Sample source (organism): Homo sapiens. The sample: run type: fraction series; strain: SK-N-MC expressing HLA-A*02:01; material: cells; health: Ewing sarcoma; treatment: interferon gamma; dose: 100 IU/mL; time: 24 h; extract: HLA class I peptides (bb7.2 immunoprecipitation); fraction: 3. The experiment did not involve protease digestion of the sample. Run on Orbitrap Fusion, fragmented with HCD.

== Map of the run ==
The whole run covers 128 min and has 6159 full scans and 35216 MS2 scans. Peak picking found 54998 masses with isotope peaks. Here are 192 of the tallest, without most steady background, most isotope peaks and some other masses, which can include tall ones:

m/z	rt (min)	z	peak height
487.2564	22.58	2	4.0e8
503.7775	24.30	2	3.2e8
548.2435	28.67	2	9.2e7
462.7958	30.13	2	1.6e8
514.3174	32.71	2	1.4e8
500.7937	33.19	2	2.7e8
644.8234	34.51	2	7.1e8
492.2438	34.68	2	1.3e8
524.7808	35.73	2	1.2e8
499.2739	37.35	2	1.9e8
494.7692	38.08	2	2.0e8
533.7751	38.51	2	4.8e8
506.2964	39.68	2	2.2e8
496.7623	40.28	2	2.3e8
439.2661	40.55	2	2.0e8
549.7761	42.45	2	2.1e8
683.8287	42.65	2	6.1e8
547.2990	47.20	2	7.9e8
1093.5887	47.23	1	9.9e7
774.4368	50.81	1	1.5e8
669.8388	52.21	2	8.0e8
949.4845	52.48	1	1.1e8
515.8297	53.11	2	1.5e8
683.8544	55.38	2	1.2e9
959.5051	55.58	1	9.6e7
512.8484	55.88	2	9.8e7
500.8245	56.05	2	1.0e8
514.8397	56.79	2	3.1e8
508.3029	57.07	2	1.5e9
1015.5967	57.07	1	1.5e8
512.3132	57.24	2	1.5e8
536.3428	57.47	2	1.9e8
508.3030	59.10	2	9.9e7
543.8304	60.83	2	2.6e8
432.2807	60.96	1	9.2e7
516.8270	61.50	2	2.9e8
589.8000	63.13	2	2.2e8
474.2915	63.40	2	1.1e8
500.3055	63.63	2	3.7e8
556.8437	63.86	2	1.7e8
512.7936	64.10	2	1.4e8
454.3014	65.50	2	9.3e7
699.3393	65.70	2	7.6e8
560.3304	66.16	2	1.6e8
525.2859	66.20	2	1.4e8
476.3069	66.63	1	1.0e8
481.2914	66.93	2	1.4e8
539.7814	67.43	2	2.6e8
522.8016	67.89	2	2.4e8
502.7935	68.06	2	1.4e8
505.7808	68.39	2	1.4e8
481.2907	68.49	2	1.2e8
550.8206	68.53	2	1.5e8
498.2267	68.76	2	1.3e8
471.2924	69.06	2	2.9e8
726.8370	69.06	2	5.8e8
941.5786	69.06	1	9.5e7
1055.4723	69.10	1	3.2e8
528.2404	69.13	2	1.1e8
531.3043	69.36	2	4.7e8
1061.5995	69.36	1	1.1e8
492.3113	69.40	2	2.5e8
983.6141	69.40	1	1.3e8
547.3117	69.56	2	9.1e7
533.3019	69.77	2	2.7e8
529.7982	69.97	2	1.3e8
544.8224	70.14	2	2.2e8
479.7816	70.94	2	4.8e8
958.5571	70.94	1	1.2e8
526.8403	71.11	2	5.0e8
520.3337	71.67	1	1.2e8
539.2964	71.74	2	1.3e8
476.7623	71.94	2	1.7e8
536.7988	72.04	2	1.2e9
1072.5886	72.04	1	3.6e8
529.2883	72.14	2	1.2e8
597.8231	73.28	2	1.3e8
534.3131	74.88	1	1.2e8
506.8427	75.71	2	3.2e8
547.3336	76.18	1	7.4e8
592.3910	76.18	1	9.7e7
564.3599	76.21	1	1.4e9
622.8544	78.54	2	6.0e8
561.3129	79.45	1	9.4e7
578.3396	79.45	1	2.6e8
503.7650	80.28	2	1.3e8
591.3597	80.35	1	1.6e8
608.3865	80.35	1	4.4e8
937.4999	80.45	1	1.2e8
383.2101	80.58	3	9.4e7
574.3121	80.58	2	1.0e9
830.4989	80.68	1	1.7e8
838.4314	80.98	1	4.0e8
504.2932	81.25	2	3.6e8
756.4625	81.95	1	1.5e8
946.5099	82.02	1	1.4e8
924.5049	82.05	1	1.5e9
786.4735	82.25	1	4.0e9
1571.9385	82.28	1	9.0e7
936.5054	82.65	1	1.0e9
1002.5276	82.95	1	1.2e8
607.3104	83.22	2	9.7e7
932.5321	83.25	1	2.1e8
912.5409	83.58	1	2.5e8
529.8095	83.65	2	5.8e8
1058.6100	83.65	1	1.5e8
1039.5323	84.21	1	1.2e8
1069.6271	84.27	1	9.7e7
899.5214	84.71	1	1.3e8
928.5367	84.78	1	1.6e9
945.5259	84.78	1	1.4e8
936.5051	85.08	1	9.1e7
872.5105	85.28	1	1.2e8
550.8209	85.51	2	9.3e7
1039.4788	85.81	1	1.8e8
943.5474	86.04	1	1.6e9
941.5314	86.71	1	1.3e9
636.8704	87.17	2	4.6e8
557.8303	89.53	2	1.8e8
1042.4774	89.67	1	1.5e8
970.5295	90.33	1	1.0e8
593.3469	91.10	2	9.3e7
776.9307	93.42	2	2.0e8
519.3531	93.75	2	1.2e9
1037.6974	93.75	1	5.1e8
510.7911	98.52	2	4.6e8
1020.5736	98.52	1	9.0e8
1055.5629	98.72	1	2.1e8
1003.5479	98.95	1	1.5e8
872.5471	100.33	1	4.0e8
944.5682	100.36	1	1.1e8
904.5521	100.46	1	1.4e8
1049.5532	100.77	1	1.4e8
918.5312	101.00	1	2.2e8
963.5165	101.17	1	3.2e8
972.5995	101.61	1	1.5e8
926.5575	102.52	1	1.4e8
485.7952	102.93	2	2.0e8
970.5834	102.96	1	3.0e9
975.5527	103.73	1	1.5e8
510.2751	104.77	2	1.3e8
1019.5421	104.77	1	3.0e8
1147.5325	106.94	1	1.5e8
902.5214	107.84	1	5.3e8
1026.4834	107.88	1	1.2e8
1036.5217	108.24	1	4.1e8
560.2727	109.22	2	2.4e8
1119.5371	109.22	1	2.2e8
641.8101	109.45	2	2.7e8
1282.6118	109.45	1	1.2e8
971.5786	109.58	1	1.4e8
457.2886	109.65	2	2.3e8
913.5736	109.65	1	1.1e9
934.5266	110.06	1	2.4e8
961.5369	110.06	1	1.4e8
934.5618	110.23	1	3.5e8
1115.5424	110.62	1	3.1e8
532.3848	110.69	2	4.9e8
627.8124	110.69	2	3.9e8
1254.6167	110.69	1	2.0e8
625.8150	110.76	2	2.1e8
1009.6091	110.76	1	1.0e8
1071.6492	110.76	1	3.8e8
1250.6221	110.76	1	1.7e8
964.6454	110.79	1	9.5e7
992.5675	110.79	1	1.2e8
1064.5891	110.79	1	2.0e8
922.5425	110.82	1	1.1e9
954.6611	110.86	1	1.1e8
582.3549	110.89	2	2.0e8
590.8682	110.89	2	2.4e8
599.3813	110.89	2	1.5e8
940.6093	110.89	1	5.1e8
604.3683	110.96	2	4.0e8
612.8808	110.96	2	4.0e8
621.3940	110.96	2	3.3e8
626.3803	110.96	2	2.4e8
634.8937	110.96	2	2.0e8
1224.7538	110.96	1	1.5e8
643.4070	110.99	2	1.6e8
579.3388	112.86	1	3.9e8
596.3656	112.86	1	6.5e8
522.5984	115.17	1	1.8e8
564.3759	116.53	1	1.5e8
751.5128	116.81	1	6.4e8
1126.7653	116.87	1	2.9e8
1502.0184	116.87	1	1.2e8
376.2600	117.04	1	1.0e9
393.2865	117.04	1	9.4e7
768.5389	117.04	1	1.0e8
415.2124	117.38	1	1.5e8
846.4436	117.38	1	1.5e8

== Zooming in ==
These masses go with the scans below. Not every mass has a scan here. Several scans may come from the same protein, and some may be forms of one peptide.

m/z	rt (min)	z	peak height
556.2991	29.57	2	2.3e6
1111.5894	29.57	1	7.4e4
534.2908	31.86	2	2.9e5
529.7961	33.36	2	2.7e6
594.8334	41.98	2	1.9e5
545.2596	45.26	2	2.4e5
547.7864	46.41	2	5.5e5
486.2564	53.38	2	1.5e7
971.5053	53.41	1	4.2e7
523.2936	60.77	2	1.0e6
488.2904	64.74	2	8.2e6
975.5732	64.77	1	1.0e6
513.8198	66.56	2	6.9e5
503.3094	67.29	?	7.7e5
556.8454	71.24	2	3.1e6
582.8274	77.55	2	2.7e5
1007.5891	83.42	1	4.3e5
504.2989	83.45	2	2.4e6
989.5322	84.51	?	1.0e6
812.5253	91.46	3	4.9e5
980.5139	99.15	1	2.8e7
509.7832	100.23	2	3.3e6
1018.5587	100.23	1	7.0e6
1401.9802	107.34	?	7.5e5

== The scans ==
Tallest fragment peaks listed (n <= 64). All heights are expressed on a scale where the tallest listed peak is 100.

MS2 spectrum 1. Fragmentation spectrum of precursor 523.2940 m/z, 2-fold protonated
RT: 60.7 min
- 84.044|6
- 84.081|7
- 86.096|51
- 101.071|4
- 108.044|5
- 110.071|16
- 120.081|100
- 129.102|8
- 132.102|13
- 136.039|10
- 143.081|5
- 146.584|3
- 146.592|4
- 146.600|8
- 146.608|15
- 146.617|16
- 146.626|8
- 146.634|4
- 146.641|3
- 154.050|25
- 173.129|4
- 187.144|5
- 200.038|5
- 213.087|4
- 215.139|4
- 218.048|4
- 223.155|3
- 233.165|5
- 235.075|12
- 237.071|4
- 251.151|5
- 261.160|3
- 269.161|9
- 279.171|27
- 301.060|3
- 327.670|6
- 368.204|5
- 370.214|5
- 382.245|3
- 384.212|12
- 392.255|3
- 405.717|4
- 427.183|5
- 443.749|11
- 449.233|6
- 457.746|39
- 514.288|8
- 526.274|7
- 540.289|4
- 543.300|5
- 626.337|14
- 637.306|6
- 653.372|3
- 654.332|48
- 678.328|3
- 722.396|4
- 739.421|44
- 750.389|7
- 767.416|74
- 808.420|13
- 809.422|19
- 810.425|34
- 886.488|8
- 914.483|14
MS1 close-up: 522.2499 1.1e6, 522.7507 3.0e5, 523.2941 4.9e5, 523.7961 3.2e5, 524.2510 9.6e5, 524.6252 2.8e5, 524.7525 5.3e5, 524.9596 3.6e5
Putative peptide: NPRTGQLFL, high, 99%
From: Pre-mRNA-processing-splicing factor 8 (PRPF8, Q6P2Q9)
Identified fragments:
ion	m/z
imm(F)	120.081
b7	767.416
imm(L/I)	86.096
b6	654.332
a7	739.421
b8++	457.746
y2	279.171
a6	626.337
b8	914.483
y1	132.102
b7++	384.212
precursor-H2O++	514.288
a8	886.488
b7-NH3	750.389
b5	526.274
b8-NH3++	449.233
b6-NH3	637.306
imm(Q-NH3)	84.044
b6++	327.670
b3	368.204
imm(Q)	101.071
int. PRTGQ	540.289
y2-H2O	261.160
int. PRTGQL	653.372
y3	392.255

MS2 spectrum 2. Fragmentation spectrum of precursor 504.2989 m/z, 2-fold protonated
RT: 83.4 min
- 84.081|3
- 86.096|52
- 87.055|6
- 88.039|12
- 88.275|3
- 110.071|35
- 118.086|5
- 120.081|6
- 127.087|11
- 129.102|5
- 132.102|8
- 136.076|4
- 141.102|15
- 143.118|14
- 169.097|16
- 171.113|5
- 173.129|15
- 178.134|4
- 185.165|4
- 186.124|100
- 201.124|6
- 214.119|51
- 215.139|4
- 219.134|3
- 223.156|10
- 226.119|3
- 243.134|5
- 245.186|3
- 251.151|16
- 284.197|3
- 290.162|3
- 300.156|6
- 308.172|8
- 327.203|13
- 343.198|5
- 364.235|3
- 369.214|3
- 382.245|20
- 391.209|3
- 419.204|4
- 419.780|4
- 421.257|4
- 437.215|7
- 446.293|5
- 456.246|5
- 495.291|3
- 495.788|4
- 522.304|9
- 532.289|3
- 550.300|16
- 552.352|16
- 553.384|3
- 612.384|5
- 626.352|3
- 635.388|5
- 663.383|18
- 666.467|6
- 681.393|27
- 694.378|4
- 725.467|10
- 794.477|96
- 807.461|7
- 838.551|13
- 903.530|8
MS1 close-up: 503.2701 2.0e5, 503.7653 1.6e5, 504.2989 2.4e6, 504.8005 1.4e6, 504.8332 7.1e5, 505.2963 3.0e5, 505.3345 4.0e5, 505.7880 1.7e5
Putative peptide: NVLEGIHLI, high, 99%
From: Transcription factor E2F3 (E2F3, O00716)
Identified fragments:
ion	m/z
a2	186.124
y7	794.477
imm(L/I)	86.096
b2	214.119
imm(H)	110.071
y6	681.393
y3	382.245
y6-H2O	663.383
int. IH	251.151
y5	552.352
b3	327.203
int. IH-CO	223.156
y1	132.102
int. GIH	308.172
int. EGIH	437.215
int. LEG	300.156
a1	87.055
int. LE	243.134
b4	456.246
int. LE-CO	215.139
int. GIHL	421.257
precursor-NH3++	495.788
b6	626.352
precursor-H2O++	495.291
y2	245.186
y3-H2O	364.235
Probable co-eluting peptide: GILLRLPQV (2+, m/z 504.83): y1 118.086, b2 171.113, b3 284.197, y3 343.198, b5 553.384, y5 612.384, b6 666.467, y6 725.467, y7 838.551

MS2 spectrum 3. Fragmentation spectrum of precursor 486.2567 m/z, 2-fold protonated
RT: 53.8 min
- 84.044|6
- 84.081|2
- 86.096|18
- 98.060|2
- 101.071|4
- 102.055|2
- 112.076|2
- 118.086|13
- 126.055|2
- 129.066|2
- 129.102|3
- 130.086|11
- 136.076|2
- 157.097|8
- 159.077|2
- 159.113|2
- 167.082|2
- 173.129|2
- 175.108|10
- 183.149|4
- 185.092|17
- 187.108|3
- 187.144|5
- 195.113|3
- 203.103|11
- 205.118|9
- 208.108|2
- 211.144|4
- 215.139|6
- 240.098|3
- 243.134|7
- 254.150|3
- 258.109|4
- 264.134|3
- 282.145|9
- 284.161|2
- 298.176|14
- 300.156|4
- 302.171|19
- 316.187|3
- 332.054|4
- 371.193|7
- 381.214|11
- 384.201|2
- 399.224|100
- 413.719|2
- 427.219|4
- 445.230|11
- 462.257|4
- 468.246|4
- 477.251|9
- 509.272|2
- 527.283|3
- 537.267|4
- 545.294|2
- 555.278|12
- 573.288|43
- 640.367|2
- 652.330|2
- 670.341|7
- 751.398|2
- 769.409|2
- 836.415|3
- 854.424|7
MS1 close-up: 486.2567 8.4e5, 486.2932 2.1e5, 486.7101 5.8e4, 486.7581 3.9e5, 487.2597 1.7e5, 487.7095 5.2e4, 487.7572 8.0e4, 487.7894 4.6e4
Putative peptide: TTLEQPPSV, high, 99%
From: Nuclear factor of activated T-cells, cytoplasmic 1 (NFATC1, O95644)
Identified fragments:
ion	m/z
y4	399.224
b5	573.288
y3	302.171
imm(L/I)	86.096
b2-H2O	185.092
b3-H2O	298.176
y1	118.086
b5-H2O	555.278
b2	203.103
b4	445.230
y4-H2O	381.214
a2	175.108
precursor-H2O++	477.251
y2	205.118
int. PPS	282.145
int. LEQ	371.193
b8	854.424
int. LE	243.134
b6	670.341
int. TL	215.139
imm(E-H2O)	84.044
int. TL-CO	187.144
int. EQ	258.109
b4-H2O	427.219
imm(Q)	101.071
int. LEQP	468.246
y5	527.283
b3	316.187
b8-H2O	836.415
y2-H2O	187.108
int. EQ-H2O	240.098
int. PPS-H2O	264.134
int. PP	195.113
y3-H2O	284.161
y5-H2O	509.272
a5	545.294
y7	769.409
y7-H2O	751.398
imm(E)	102.055
b6-H2O	652.330

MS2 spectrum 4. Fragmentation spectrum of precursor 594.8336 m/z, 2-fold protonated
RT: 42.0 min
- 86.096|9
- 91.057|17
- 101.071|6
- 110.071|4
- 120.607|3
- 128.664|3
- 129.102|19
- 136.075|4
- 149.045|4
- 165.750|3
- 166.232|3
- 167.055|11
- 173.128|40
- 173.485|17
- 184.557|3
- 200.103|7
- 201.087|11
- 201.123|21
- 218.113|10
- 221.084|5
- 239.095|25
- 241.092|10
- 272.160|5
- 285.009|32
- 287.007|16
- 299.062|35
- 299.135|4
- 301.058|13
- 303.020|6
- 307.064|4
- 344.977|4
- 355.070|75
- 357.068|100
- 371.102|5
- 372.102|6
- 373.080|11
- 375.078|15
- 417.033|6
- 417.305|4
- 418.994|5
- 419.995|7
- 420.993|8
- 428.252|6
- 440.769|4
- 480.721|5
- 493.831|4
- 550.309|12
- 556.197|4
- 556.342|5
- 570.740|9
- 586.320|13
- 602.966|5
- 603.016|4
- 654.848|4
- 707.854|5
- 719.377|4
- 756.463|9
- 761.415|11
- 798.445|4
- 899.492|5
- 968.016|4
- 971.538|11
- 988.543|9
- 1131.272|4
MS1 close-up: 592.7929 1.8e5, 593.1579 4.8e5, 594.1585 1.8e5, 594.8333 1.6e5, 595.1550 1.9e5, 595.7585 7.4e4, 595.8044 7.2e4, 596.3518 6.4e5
Putative peptide: SLAGVKLSSQQA, high, 99%
From: Activity-dependent neuroprotector homeobox protein (ADNP, Q9H2P0)
Identified fragments:
ion	m/z
a2	173.128
b2	201.123
precursor-NH3++	586.320
b11++	550.309
y2-NH3	201.087
y7	761.415
b10	971.538
y2	218.113
imm(L/I)	86.096
y10	988.543
b8	756.463
y2-H2O	200.103
b5	428.252
imm(Q)	101.071
b3	272.160
b6	556.342
y9-H2O	899.492

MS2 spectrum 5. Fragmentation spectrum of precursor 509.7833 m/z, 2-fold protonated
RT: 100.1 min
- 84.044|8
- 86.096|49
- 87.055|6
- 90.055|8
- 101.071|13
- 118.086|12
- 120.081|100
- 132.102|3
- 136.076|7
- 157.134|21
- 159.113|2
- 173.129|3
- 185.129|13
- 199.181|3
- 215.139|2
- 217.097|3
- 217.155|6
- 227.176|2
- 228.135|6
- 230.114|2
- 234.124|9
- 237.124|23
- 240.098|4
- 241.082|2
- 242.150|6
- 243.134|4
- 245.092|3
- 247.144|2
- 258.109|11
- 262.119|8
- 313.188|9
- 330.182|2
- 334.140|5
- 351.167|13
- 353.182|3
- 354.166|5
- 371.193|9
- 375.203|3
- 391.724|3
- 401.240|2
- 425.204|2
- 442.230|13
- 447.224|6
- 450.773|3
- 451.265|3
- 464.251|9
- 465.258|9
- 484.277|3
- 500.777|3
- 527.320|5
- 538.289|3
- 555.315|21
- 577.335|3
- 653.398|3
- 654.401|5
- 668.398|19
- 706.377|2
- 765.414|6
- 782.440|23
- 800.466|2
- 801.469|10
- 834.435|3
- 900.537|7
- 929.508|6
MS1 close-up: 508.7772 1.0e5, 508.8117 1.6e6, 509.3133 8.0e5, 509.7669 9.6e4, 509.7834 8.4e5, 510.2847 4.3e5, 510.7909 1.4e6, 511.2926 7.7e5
Putative peptide: ALQELLNFA, high, 99%
From: Ran-binding protein 6 (RANBP6, O60518)
Identified fragments:
ion	m/z
imm(F)	120.081
imm(L/I)	86.096
b7	782.440
y2	237.124
b5	555.315
a2	157.134
b6	668.398
b4	442.230
imm(Q)	101.071
b2	185.129
y3	351.167
int. QE	258.109
int. LQE	371.193
b3	313.188
int. NF-CO	234.124
y4	464.251
int. NF	262.119
imm(E-H2O)	84.044
y1	90.055
int. LQ	242.150
int. LN	228.135
imm(N)	87.055
y4-NH3	447.224
b7-NH3	765.414
b8	929.508
a5	527.320
y3-NH3	334.140
int. EL	243.134
int. QE-H2O	240.098
int. LQE-H2O	353.182
b5-NH3	538.289
int. LL-CO	199.181
y5	577.335
precursor-H2O++	500.777
int. LQEL	484.277
y7	834.435
int. LNF	375.203
int. LL	227.176
b4-NH3	425.204
int. QE-CO	230.114
y6	706.377
int. EL-CO	215.139

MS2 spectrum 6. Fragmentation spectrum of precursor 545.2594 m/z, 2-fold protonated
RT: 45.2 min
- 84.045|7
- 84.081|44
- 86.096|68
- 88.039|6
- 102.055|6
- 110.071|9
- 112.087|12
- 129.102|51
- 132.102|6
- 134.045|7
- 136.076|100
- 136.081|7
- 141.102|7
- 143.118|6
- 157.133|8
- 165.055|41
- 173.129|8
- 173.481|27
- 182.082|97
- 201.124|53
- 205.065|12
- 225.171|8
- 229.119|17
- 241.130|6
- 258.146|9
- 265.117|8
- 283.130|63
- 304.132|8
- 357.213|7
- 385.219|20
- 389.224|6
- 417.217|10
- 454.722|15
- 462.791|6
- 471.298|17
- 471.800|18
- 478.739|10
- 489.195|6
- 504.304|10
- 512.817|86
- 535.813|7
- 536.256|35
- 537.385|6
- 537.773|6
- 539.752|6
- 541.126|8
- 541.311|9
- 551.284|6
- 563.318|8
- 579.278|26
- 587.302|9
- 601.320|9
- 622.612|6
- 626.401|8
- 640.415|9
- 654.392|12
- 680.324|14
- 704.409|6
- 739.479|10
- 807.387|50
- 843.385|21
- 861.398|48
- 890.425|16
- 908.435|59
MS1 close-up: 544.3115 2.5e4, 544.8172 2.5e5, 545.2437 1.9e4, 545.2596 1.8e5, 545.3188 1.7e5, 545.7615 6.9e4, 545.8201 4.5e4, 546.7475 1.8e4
Putative peptide: DIKETGYTY, fairly high, 95%
From: Pre-mRNA-processing-splicing factor 8 (PRPF8, Q6P2Q9)
Identified fragments:
ion	m/z
imm(Y)	136.076
y1	182.082
imm(L/I)	86.096
y2	283.130
b8	908.435
a2	201.124
b7	807.387
y7	861.398
imm(K-NH3)	84.081
precursor-H2O++	536.256
y7-H2O	843.385
b2	229.119
b8-H2O	890.425
b8++	454.722
y8-H2O++	478.739
int. KE	258.146
b5	587.302
y2-H2O	265.117
imm(E-H2O)	84.045
b3	357.213
a1	88.039
imm(E)	102.055

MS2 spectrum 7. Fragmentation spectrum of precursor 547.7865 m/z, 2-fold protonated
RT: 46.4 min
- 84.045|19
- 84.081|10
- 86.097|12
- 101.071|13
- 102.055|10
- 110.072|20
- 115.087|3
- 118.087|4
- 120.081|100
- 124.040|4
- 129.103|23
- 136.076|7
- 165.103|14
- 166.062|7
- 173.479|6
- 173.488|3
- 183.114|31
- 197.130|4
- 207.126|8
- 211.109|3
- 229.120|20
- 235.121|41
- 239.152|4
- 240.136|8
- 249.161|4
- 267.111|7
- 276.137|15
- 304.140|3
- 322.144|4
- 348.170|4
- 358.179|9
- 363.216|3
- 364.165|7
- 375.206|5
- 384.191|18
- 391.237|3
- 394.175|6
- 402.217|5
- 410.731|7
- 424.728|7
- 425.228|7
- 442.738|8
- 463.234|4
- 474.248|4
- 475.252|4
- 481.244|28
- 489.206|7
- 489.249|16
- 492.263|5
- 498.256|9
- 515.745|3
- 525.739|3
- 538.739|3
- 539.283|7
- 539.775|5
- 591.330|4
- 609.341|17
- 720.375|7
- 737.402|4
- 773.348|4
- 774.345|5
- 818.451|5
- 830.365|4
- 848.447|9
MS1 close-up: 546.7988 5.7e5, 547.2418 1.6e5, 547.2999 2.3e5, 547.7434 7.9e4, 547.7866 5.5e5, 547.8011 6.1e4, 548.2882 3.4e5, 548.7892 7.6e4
Putative peptide: [-17.0265]-QVFQKPHEV, high, 99%
From: Conserved oligomeric Golgi complex subunit 7 (COG7, P83436)
Identified fragments:
ion	m/z
imm(F)	120.081
int. PH	235.121
a2	183.114
y4	481.244
imm(H)	110.072
y2-H2O	229.120
a1	84.045
y3	384.191
y5	609.341
b8++	489.249
int. FQ	276.137
imm(Q)	101.071
imm(K-NH3)	84.081
imm(E)	102.055
b3	358.179
b7	848.447
int. PH-CO	207.126
y7++	442.738
b7++ M+1	425.228
y6-NH3	720.375
int. HE	267.111
int. PHE	364.165
b7++	424.728
int. KPHE	492.263
int. VFQ	375.206
y4-H2O	463.234
y6	737.402
y1	118.087
y5-H2O	591.330
int. KPH	363.216
b2	211.109

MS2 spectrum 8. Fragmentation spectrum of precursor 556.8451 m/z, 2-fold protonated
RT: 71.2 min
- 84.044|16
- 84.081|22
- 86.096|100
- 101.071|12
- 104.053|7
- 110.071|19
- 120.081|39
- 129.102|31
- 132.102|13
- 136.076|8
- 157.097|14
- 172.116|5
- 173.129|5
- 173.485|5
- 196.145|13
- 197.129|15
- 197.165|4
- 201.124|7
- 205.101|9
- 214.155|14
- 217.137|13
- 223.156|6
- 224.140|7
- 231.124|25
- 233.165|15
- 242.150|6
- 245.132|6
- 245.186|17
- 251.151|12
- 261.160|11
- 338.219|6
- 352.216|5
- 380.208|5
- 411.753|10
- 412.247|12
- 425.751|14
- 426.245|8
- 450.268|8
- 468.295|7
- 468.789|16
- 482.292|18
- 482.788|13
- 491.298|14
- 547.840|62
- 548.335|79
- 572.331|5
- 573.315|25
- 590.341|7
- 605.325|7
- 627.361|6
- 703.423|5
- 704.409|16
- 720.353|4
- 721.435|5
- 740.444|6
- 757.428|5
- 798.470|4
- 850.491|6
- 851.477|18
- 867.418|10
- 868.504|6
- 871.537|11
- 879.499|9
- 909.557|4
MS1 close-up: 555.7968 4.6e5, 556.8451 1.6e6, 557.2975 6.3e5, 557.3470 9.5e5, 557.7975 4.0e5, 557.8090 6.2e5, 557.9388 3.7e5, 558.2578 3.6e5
Putative peptide: QLTKHLFLL, high, 98%
From: Small subunit processome component 20 homolog (UTP20, O75691)
Identified fragments:
ion	m/z
imm(L/I)	86.096
precursor-NH3++	548.335
precursor-H2O++	547.840
imm(F)	120.081
imm(K-NH3)	84.081
imm(H)	110.071
b8-H2O++	482.292
b7-NH3	851.477
y2	245.186
b6-NH3	704.409
imm(Q-NH3)	84.044
int. LF-CO	233.165
b8++	491.298
a2	214.155
b7-H2O++	425.751
y1	132.102
b8-NH3++	482.788
int. HL	251.151
a1	101.071
y7	871.537
int. LF	261.160
b7-NH3++	426.245
b2-H2O	224.140
b5-H2O	590.341
b7-H2O	850.491
b2	242.150
b7	868.504
int. HL-CO	223.156
b6	721.435
b6-H2O	703.423
b6-H2O++	352.216

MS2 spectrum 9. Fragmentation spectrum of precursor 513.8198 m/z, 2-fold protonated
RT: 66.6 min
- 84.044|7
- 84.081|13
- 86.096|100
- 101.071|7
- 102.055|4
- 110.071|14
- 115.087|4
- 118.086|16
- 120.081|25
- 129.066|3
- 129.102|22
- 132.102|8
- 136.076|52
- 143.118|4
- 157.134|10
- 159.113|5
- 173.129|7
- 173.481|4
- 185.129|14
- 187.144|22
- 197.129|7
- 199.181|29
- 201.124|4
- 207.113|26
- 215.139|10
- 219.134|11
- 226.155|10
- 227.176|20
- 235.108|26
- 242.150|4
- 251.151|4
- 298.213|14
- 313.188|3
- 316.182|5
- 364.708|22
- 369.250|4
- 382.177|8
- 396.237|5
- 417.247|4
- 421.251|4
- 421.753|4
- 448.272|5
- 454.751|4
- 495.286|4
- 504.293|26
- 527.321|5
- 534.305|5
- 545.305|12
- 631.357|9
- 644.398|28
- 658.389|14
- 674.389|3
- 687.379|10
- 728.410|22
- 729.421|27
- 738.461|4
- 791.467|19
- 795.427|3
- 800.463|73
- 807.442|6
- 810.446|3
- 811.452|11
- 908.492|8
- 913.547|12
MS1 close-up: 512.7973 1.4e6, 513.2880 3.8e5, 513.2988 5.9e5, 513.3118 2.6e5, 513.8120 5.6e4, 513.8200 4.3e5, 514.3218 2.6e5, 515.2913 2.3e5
Putative peptide: ILAALQERL, high, 99%
From: Nucleosome assembly protein 1-like 1 (NAP1L1, P55209)
Identified fragments:
ion	m/z
imm(L/I)	86.096
y7	800.463
a2	199.181
y6	729.421
b2	227.176
b3	298.213
y5	658.389
y8	913.547
y4	545.305
y1	132.102
imm(Q)	101.071
imm(E-H2O)	84.044
b8++	448.272
y3	417.247
imm(E)	102.055
b4	369.250
int. ALQ	313.188

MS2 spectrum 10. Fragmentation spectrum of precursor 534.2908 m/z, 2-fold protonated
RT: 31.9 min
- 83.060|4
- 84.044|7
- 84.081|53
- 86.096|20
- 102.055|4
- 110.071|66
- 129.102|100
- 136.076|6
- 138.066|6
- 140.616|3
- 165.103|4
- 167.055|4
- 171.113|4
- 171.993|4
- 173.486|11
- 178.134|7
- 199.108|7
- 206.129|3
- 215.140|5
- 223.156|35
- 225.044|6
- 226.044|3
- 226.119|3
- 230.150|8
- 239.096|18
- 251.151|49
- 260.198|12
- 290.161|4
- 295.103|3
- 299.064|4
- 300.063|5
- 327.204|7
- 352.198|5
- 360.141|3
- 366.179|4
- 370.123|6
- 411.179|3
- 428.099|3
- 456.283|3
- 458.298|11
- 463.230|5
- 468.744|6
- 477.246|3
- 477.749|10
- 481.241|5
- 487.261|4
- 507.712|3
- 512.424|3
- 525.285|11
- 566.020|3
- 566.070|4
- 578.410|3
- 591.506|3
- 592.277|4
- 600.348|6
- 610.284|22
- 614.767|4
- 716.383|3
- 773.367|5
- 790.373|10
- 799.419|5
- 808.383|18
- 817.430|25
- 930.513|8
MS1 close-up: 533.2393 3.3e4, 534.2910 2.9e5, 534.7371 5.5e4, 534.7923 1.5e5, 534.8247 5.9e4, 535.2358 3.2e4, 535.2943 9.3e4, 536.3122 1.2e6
Putative peptide: HLTEEPTKL, high, 99%
From: Activity-dependent neuroprotector homeobox protein (ADNP, Q9H2P0)
Identified fragments:
ion	m/z
imm(H)	110.071
imm(K-NH3)	84.081
b2	251.151
a2	223.156
y7	817.430
b5	610.284
imm(L/I)	86.096
b7	808.383
y2	260.198
precursor-H2O++	525.285
y4	458.298
b7-H2O	790.373
y8	930.513
int. TK	230.150
int. PTK	327.204
int. PT	199.108
imm(E-H2O)	84.044
b8++	468.744
y7-H2O	799.419
b3	352.198
b4	481.241
int. LT	215.140
b4-H2O	463.230
imm(E)	102.055
b5-H2O	592.277
int. PT-CO	171.113
y6	716.383
int. TEE	360.141

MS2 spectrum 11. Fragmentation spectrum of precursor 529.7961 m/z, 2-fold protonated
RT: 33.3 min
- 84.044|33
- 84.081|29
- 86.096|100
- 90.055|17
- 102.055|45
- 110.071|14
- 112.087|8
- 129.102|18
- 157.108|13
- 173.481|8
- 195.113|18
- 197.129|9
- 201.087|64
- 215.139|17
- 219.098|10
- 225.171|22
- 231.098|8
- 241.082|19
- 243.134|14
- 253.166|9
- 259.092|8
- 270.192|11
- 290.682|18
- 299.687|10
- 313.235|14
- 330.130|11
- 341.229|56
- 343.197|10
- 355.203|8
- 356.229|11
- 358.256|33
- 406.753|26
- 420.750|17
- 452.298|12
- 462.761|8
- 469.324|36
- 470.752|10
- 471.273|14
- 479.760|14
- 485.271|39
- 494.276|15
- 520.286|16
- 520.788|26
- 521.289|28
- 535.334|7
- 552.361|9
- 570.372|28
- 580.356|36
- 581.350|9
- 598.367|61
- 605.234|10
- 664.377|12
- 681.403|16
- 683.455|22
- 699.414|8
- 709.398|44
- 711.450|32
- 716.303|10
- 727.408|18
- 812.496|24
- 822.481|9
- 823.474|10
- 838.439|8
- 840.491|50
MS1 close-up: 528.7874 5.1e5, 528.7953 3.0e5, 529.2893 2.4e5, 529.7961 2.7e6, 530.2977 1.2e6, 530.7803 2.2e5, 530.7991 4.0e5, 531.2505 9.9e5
Putative peptide: RLAKELEEA, high, 99%
From: Centrosomal protein CCDC61 (CCDC61, Q9Y6R9)
Identified fragments:
ion	m/z
imm(L/I)	86.096
y2-H2O	201.087
b5	598.367
b3	341.229
b7	840.491
imm(E)	102.055
b8++	485.271
b4	469.324
b5-H2O	580.356
imm(E-H2O)	84.044
b6	711.450
imm(K-NH3)	84.081
a5	570.372
precursor-H2O++ M+1	521.289
precursor-H2O++	520.788
a7	812.496
a6	683.455
int. EE-H2O	241.082
b5-H2O++	290.682
y1	90.055
b7++	420.750
int. EL-CO	215.139
a3	313.235
int. EL	243.134
b4-NH3	452.298
b2	270.192
b6++	356.229
y3-H2O	330.130
b5++	299.687
y2	219.098
b7-NH3	823.474
b7-H2O	822.481
b2-NH3	253.166
int. EE-CO	231.098
imm(R-NH3)	112.087
int. EE	259.092

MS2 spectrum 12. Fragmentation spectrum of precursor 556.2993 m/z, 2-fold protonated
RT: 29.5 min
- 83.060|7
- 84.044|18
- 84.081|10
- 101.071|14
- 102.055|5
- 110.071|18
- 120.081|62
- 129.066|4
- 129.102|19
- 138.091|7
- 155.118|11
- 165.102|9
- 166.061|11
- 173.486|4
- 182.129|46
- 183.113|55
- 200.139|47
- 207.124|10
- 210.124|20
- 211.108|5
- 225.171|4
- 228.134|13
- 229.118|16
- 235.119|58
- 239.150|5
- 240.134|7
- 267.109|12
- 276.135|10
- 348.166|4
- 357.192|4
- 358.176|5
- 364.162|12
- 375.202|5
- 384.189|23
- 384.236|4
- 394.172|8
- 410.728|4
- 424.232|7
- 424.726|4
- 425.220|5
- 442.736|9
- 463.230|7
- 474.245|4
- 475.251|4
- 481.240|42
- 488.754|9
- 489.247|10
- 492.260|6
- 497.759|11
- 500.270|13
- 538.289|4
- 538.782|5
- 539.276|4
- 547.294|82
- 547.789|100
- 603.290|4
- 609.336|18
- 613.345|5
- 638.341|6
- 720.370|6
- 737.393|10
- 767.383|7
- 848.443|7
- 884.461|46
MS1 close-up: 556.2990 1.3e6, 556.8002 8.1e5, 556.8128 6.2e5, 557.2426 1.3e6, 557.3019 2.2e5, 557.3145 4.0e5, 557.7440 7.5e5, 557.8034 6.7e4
Compared with scan 7, the neutral mass is about 17.03 Da heavier. Recurring here: that scan's y3, y4, y5, y6 and y7++. Moved by the same mass, divided by the ion's charge: scan 7's b2 to 228.134, b3 to 375.202, b8++ to 497.759.
Putative peptide: QVFQKPHEV, high, 99%
From: Conserved oligomeric Golgi complex subunit 7 (COG7, P83436)
Identified fragments:
ion	m/z
precursor-NH3++	547.789
precursor-H2O++	547.294
imm(F)	120.081
int. PH	235.119
a2	200.139
y7	884.461
y4	481.240
y3	384.189
b2-H2O	210.124
imm(E-H2O)	84.044
y5	609.336
imm(H)	110.071
y2-H2O	229.118
a1	101.071
b2	228.134
int. PHE	364.162
int. HE	267.109
b8++	497.759
b8-NH3++	489.247
imm(K-NH3)	84.081
int. PH-CO	207.124
y6	737.393
int. FQ	276.135
b8-H2O++	488.754
y7++	442.736
y4-H2O	463.230
b7-H2O++	424.232
b7-NH3	848.443
int. KPHE	492.260
y6-NH3	720.370
b3-NH3	358.176
b2-NH3	211.108
b3	375.202
b5-H2O	613.345
imm(E)	102.055
b3-H2O	357.192
b7-NH3++	424.726

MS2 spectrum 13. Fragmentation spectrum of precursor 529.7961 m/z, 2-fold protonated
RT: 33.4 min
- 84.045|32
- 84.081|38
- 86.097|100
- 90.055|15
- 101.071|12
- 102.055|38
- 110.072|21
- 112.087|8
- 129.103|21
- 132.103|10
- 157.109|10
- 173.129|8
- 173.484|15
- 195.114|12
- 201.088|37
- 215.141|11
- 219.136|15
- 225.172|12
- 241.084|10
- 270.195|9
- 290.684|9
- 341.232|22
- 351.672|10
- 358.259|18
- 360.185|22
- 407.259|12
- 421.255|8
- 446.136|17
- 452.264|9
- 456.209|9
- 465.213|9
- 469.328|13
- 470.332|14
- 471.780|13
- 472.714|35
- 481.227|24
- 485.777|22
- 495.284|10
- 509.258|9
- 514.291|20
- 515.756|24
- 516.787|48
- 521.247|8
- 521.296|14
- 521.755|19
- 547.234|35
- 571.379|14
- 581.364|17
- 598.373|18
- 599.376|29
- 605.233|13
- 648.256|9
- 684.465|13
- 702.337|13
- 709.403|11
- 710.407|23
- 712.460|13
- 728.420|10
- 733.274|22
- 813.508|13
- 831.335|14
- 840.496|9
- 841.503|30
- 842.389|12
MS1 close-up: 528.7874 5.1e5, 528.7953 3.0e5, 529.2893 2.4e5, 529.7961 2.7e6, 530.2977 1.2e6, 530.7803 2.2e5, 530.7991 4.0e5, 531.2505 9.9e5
The same precursor as scan 11 and at about the same time. Shared peaks include that scan's b2, b3, b4, b5, b7 and y1.
Putative peptide: RLAKELEEA, high, 99%
From: Centrosomal protein CCDC61 (CCDC61, Q9Y6R9)
Identified fragments:
ion	m/z
imm(L/I)	86.097
imm(K-NH3)	84.081
imm(E)	102.055
y2-H2O	201.088
imm(E-H2O)	84.045
b3	341.232
b5	598.373
y1	90.055
b4	469.328
b7	840.496
b5-H2O++	290.684
b2	270.195
imm(R-NH3)	112.087

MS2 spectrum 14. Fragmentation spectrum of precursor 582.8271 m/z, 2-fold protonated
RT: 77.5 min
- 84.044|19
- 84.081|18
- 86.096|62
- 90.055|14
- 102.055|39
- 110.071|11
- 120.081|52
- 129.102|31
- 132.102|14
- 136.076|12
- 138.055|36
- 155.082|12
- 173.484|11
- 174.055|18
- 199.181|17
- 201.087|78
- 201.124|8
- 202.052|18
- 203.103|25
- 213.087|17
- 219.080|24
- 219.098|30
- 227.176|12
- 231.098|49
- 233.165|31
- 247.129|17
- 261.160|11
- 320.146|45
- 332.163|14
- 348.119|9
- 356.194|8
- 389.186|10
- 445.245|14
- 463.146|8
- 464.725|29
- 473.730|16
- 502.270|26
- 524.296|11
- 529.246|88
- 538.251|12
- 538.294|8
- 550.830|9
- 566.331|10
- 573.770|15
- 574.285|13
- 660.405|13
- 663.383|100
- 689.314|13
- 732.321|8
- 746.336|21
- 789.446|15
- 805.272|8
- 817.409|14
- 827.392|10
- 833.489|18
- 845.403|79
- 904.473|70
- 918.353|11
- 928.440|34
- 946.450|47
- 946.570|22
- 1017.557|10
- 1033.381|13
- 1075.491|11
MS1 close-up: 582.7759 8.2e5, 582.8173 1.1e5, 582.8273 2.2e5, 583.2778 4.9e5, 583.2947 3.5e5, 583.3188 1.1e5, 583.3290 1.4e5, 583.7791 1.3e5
Putative peptide: AM[+15.9949]LGLPPLSHI, high, 99%
From: DALR anticodon-binding domain-containing protein 3 (DALRD3, Q5D0E6)
Identified fragments:
ion	m/z
y6	663.383
imm(L/I)	86.096
b5	502.270
b2	219.080
y9	946.570
y8	833.489
y1	132.102
b3	332.163
b2-CH4SO	155.082
imm(H)	110.071
b4	389.186
y5	566.331
precursor-CH4SO++	550.830
y3	356.194
Probable co-eluting peptide: FLDETLRSLA (2+, m/z 582.82): y1 90.055, b2 261.160, y6 660.405, y7 789.446, y8 904.473, y9 1017.557

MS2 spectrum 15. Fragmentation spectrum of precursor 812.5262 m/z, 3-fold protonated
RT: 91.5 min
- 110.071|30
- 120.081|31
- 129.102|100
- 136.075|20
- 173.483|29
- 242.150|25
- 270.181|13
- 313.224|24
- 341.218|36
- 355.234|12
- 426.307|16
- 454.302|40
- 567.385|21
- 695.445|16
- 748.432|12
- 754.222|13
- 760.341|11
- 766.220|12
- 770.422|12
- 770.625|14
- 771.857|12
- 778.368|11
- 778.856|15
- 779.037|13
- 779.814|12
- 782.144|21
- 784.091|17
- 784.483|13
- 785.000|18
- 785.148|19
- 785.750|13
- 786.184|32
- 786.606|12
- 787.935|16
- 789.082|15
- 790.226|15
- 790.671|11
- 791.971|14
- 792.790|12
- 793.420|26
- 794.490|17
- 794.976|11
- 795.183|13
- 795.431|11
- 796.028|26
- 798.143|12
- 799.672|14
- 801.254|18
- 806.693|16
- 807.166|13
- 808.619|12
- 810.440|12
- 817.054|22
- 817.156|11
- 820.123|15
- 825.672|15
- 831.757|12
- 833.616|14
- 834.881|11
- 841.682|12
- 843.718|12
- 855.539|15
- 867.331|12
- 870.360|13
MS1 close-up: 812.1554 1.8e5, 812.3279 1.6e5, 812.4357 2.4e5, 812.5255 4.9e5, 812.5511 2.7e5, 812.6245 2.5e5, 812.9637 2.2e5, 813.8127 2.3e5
Putative peptide: not identified

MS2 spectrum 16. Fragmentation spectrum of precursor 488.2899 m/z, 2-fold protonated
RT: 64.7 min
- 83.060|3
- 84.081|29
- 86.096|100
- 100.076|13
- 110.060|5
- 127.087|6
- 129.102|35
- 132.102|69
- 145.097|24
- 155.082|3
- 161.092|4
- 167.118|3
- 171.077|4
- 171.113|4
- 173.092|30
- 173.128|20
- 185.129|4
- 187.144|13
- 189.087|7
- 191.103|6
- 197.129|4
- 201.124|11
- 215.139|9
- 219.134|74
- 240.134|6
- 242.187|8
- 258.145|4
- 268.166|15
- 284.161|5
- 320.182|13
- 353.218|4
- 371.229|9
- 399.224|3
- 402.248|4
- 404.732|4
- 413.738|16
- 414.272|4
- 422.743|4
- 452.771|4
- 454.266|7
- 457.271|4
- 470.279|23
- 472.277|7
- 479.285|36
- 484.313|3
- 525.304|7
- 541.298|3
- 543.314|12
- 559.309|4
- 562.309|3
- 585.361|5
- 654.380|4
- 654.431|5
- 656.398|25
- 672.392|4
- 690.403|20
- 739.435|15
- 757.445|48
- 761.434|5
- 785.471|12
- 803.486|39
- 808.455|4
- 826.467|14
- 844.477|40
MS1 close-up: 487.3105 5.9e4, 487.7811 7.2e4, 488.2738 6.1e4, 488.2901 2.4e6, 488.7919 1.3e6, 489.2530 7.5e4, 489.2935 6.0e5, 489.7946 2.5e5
Putative peptide: ATLKELTSL, high, 99%
From: Histone deacetylase complex subunit SAP18 (SAP18, O00422)
Identified fragments:
ion	m/z
imm(L/I)	86.096
y2	219.134
y1	132.102
b7	757.445
b8	844.477
y7	803.486
precursor-H2O++	479.285
b2	173.092
imm(K-NH3)	84.081
b6	656.398
a2	145.097
y6	690.403
b8-H2O++	413.738
b3-H2O	268.166
b7-H2O	739.435
b8-H2O	826.467
y3	320.182
int. TL-CO	187.144
b5	543.314
y7-H2O	785.471
y2-H2O	201.124
int. TL	215.139
int. LKE	371.229
int. LK	242.187
int. TS	189.087
int. TLKE	472.277
b5-H2O	525.304
int. KE-H2O	240.134
b4	414.272
int. KE	258.145
y8++	452.771
int. TL-H2O	197.129
int. LKE-H2O	353.218
y6-H2O	672.392
int. TS-H2O	171.077
y7++	402.248
int. TS-CO	161.092
b8++	422.743
int. LKEL	484.313
y5	562.309
b2-H2O	155.082

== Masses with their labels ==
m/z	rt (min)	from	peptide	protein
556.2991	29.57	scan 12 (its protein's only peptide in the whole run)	QVFQKPHEV	COG7 (rests on one peptide)
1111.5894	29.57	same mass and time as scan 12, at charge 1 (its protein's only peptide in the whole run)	QVFQKPHEV	COG7 (rests on one peptide)
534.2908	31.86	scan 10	HLTEEPTKL	ADNP
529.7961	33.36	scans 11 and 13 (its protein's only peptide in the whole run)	RLAKELEEA	CCDC61 (rests on one peptide)
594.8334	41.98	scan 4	SLAGVKLSSQQA	ADNP
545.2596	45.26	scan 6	DIKETGYTY	PRPF8
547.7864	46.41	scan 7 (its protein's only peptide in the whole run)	[-17.0265]-QVFQKPHEV	COG7 (rests on one peptide)
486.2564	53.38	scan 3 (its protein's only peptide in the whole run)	TTLEQPPSV	NFATC1 (rests on one peptide)
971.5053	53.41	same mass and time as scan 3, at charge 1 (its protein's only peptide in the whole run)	TTLEQPPSV	NFATC1 (rests on one peptide)
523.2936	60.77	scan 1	NPRTGQLFL	PRPF8
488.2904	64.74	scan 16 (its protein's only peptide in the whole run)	ATLKELTSL	SAP18 (rests on one peptide)
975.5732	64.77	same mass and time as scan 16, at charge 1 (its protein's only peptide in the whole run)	ATLKELTSL	SAP18 (rests on one peptide)
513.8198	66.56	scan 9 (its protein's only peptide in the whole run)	ILAALQERL	NAP1L1 (rests on one peptide)
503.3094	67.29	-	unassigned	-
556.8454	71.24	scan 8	QLTKHLFLL	UTP20
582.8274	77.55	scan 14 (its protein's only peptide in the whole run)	AM[+15.9949]LGLPPLSHI	DALRD3 (rests on one peptide)
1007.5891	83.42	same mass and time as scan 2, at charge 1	NVLEGIHLI	E2F3
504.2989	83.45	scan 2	NVLEGIHLI	E2F3
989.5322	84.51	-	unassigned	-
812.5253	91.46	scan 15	unassigned	-
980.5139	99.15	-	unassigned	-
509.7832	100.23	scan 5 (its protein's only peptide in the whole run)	ALQELLNFA	RANBP6 (rests on one peptide)
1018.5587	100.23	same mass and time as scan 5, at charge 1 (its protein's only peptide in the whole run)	ALQELLNFA	RANBP6 (rests on one peptide)
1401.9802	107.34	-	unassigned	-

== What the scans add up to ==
- Scans 1 and 6: 2 peptides of Pre-mRNA-processing-splicing factor 8 (PRPF8, Q6P2Q9). These scans cover residues 1811-1819 and 2096-2104 of its 2335 residues.
- Scans 4 and 10: 2 peptides of Activity-dependent neuroprotector homeobox protein (ADNP, Q9H2P0). These scans cover residues 940-948 and 1091-1102 of its 1102 residues.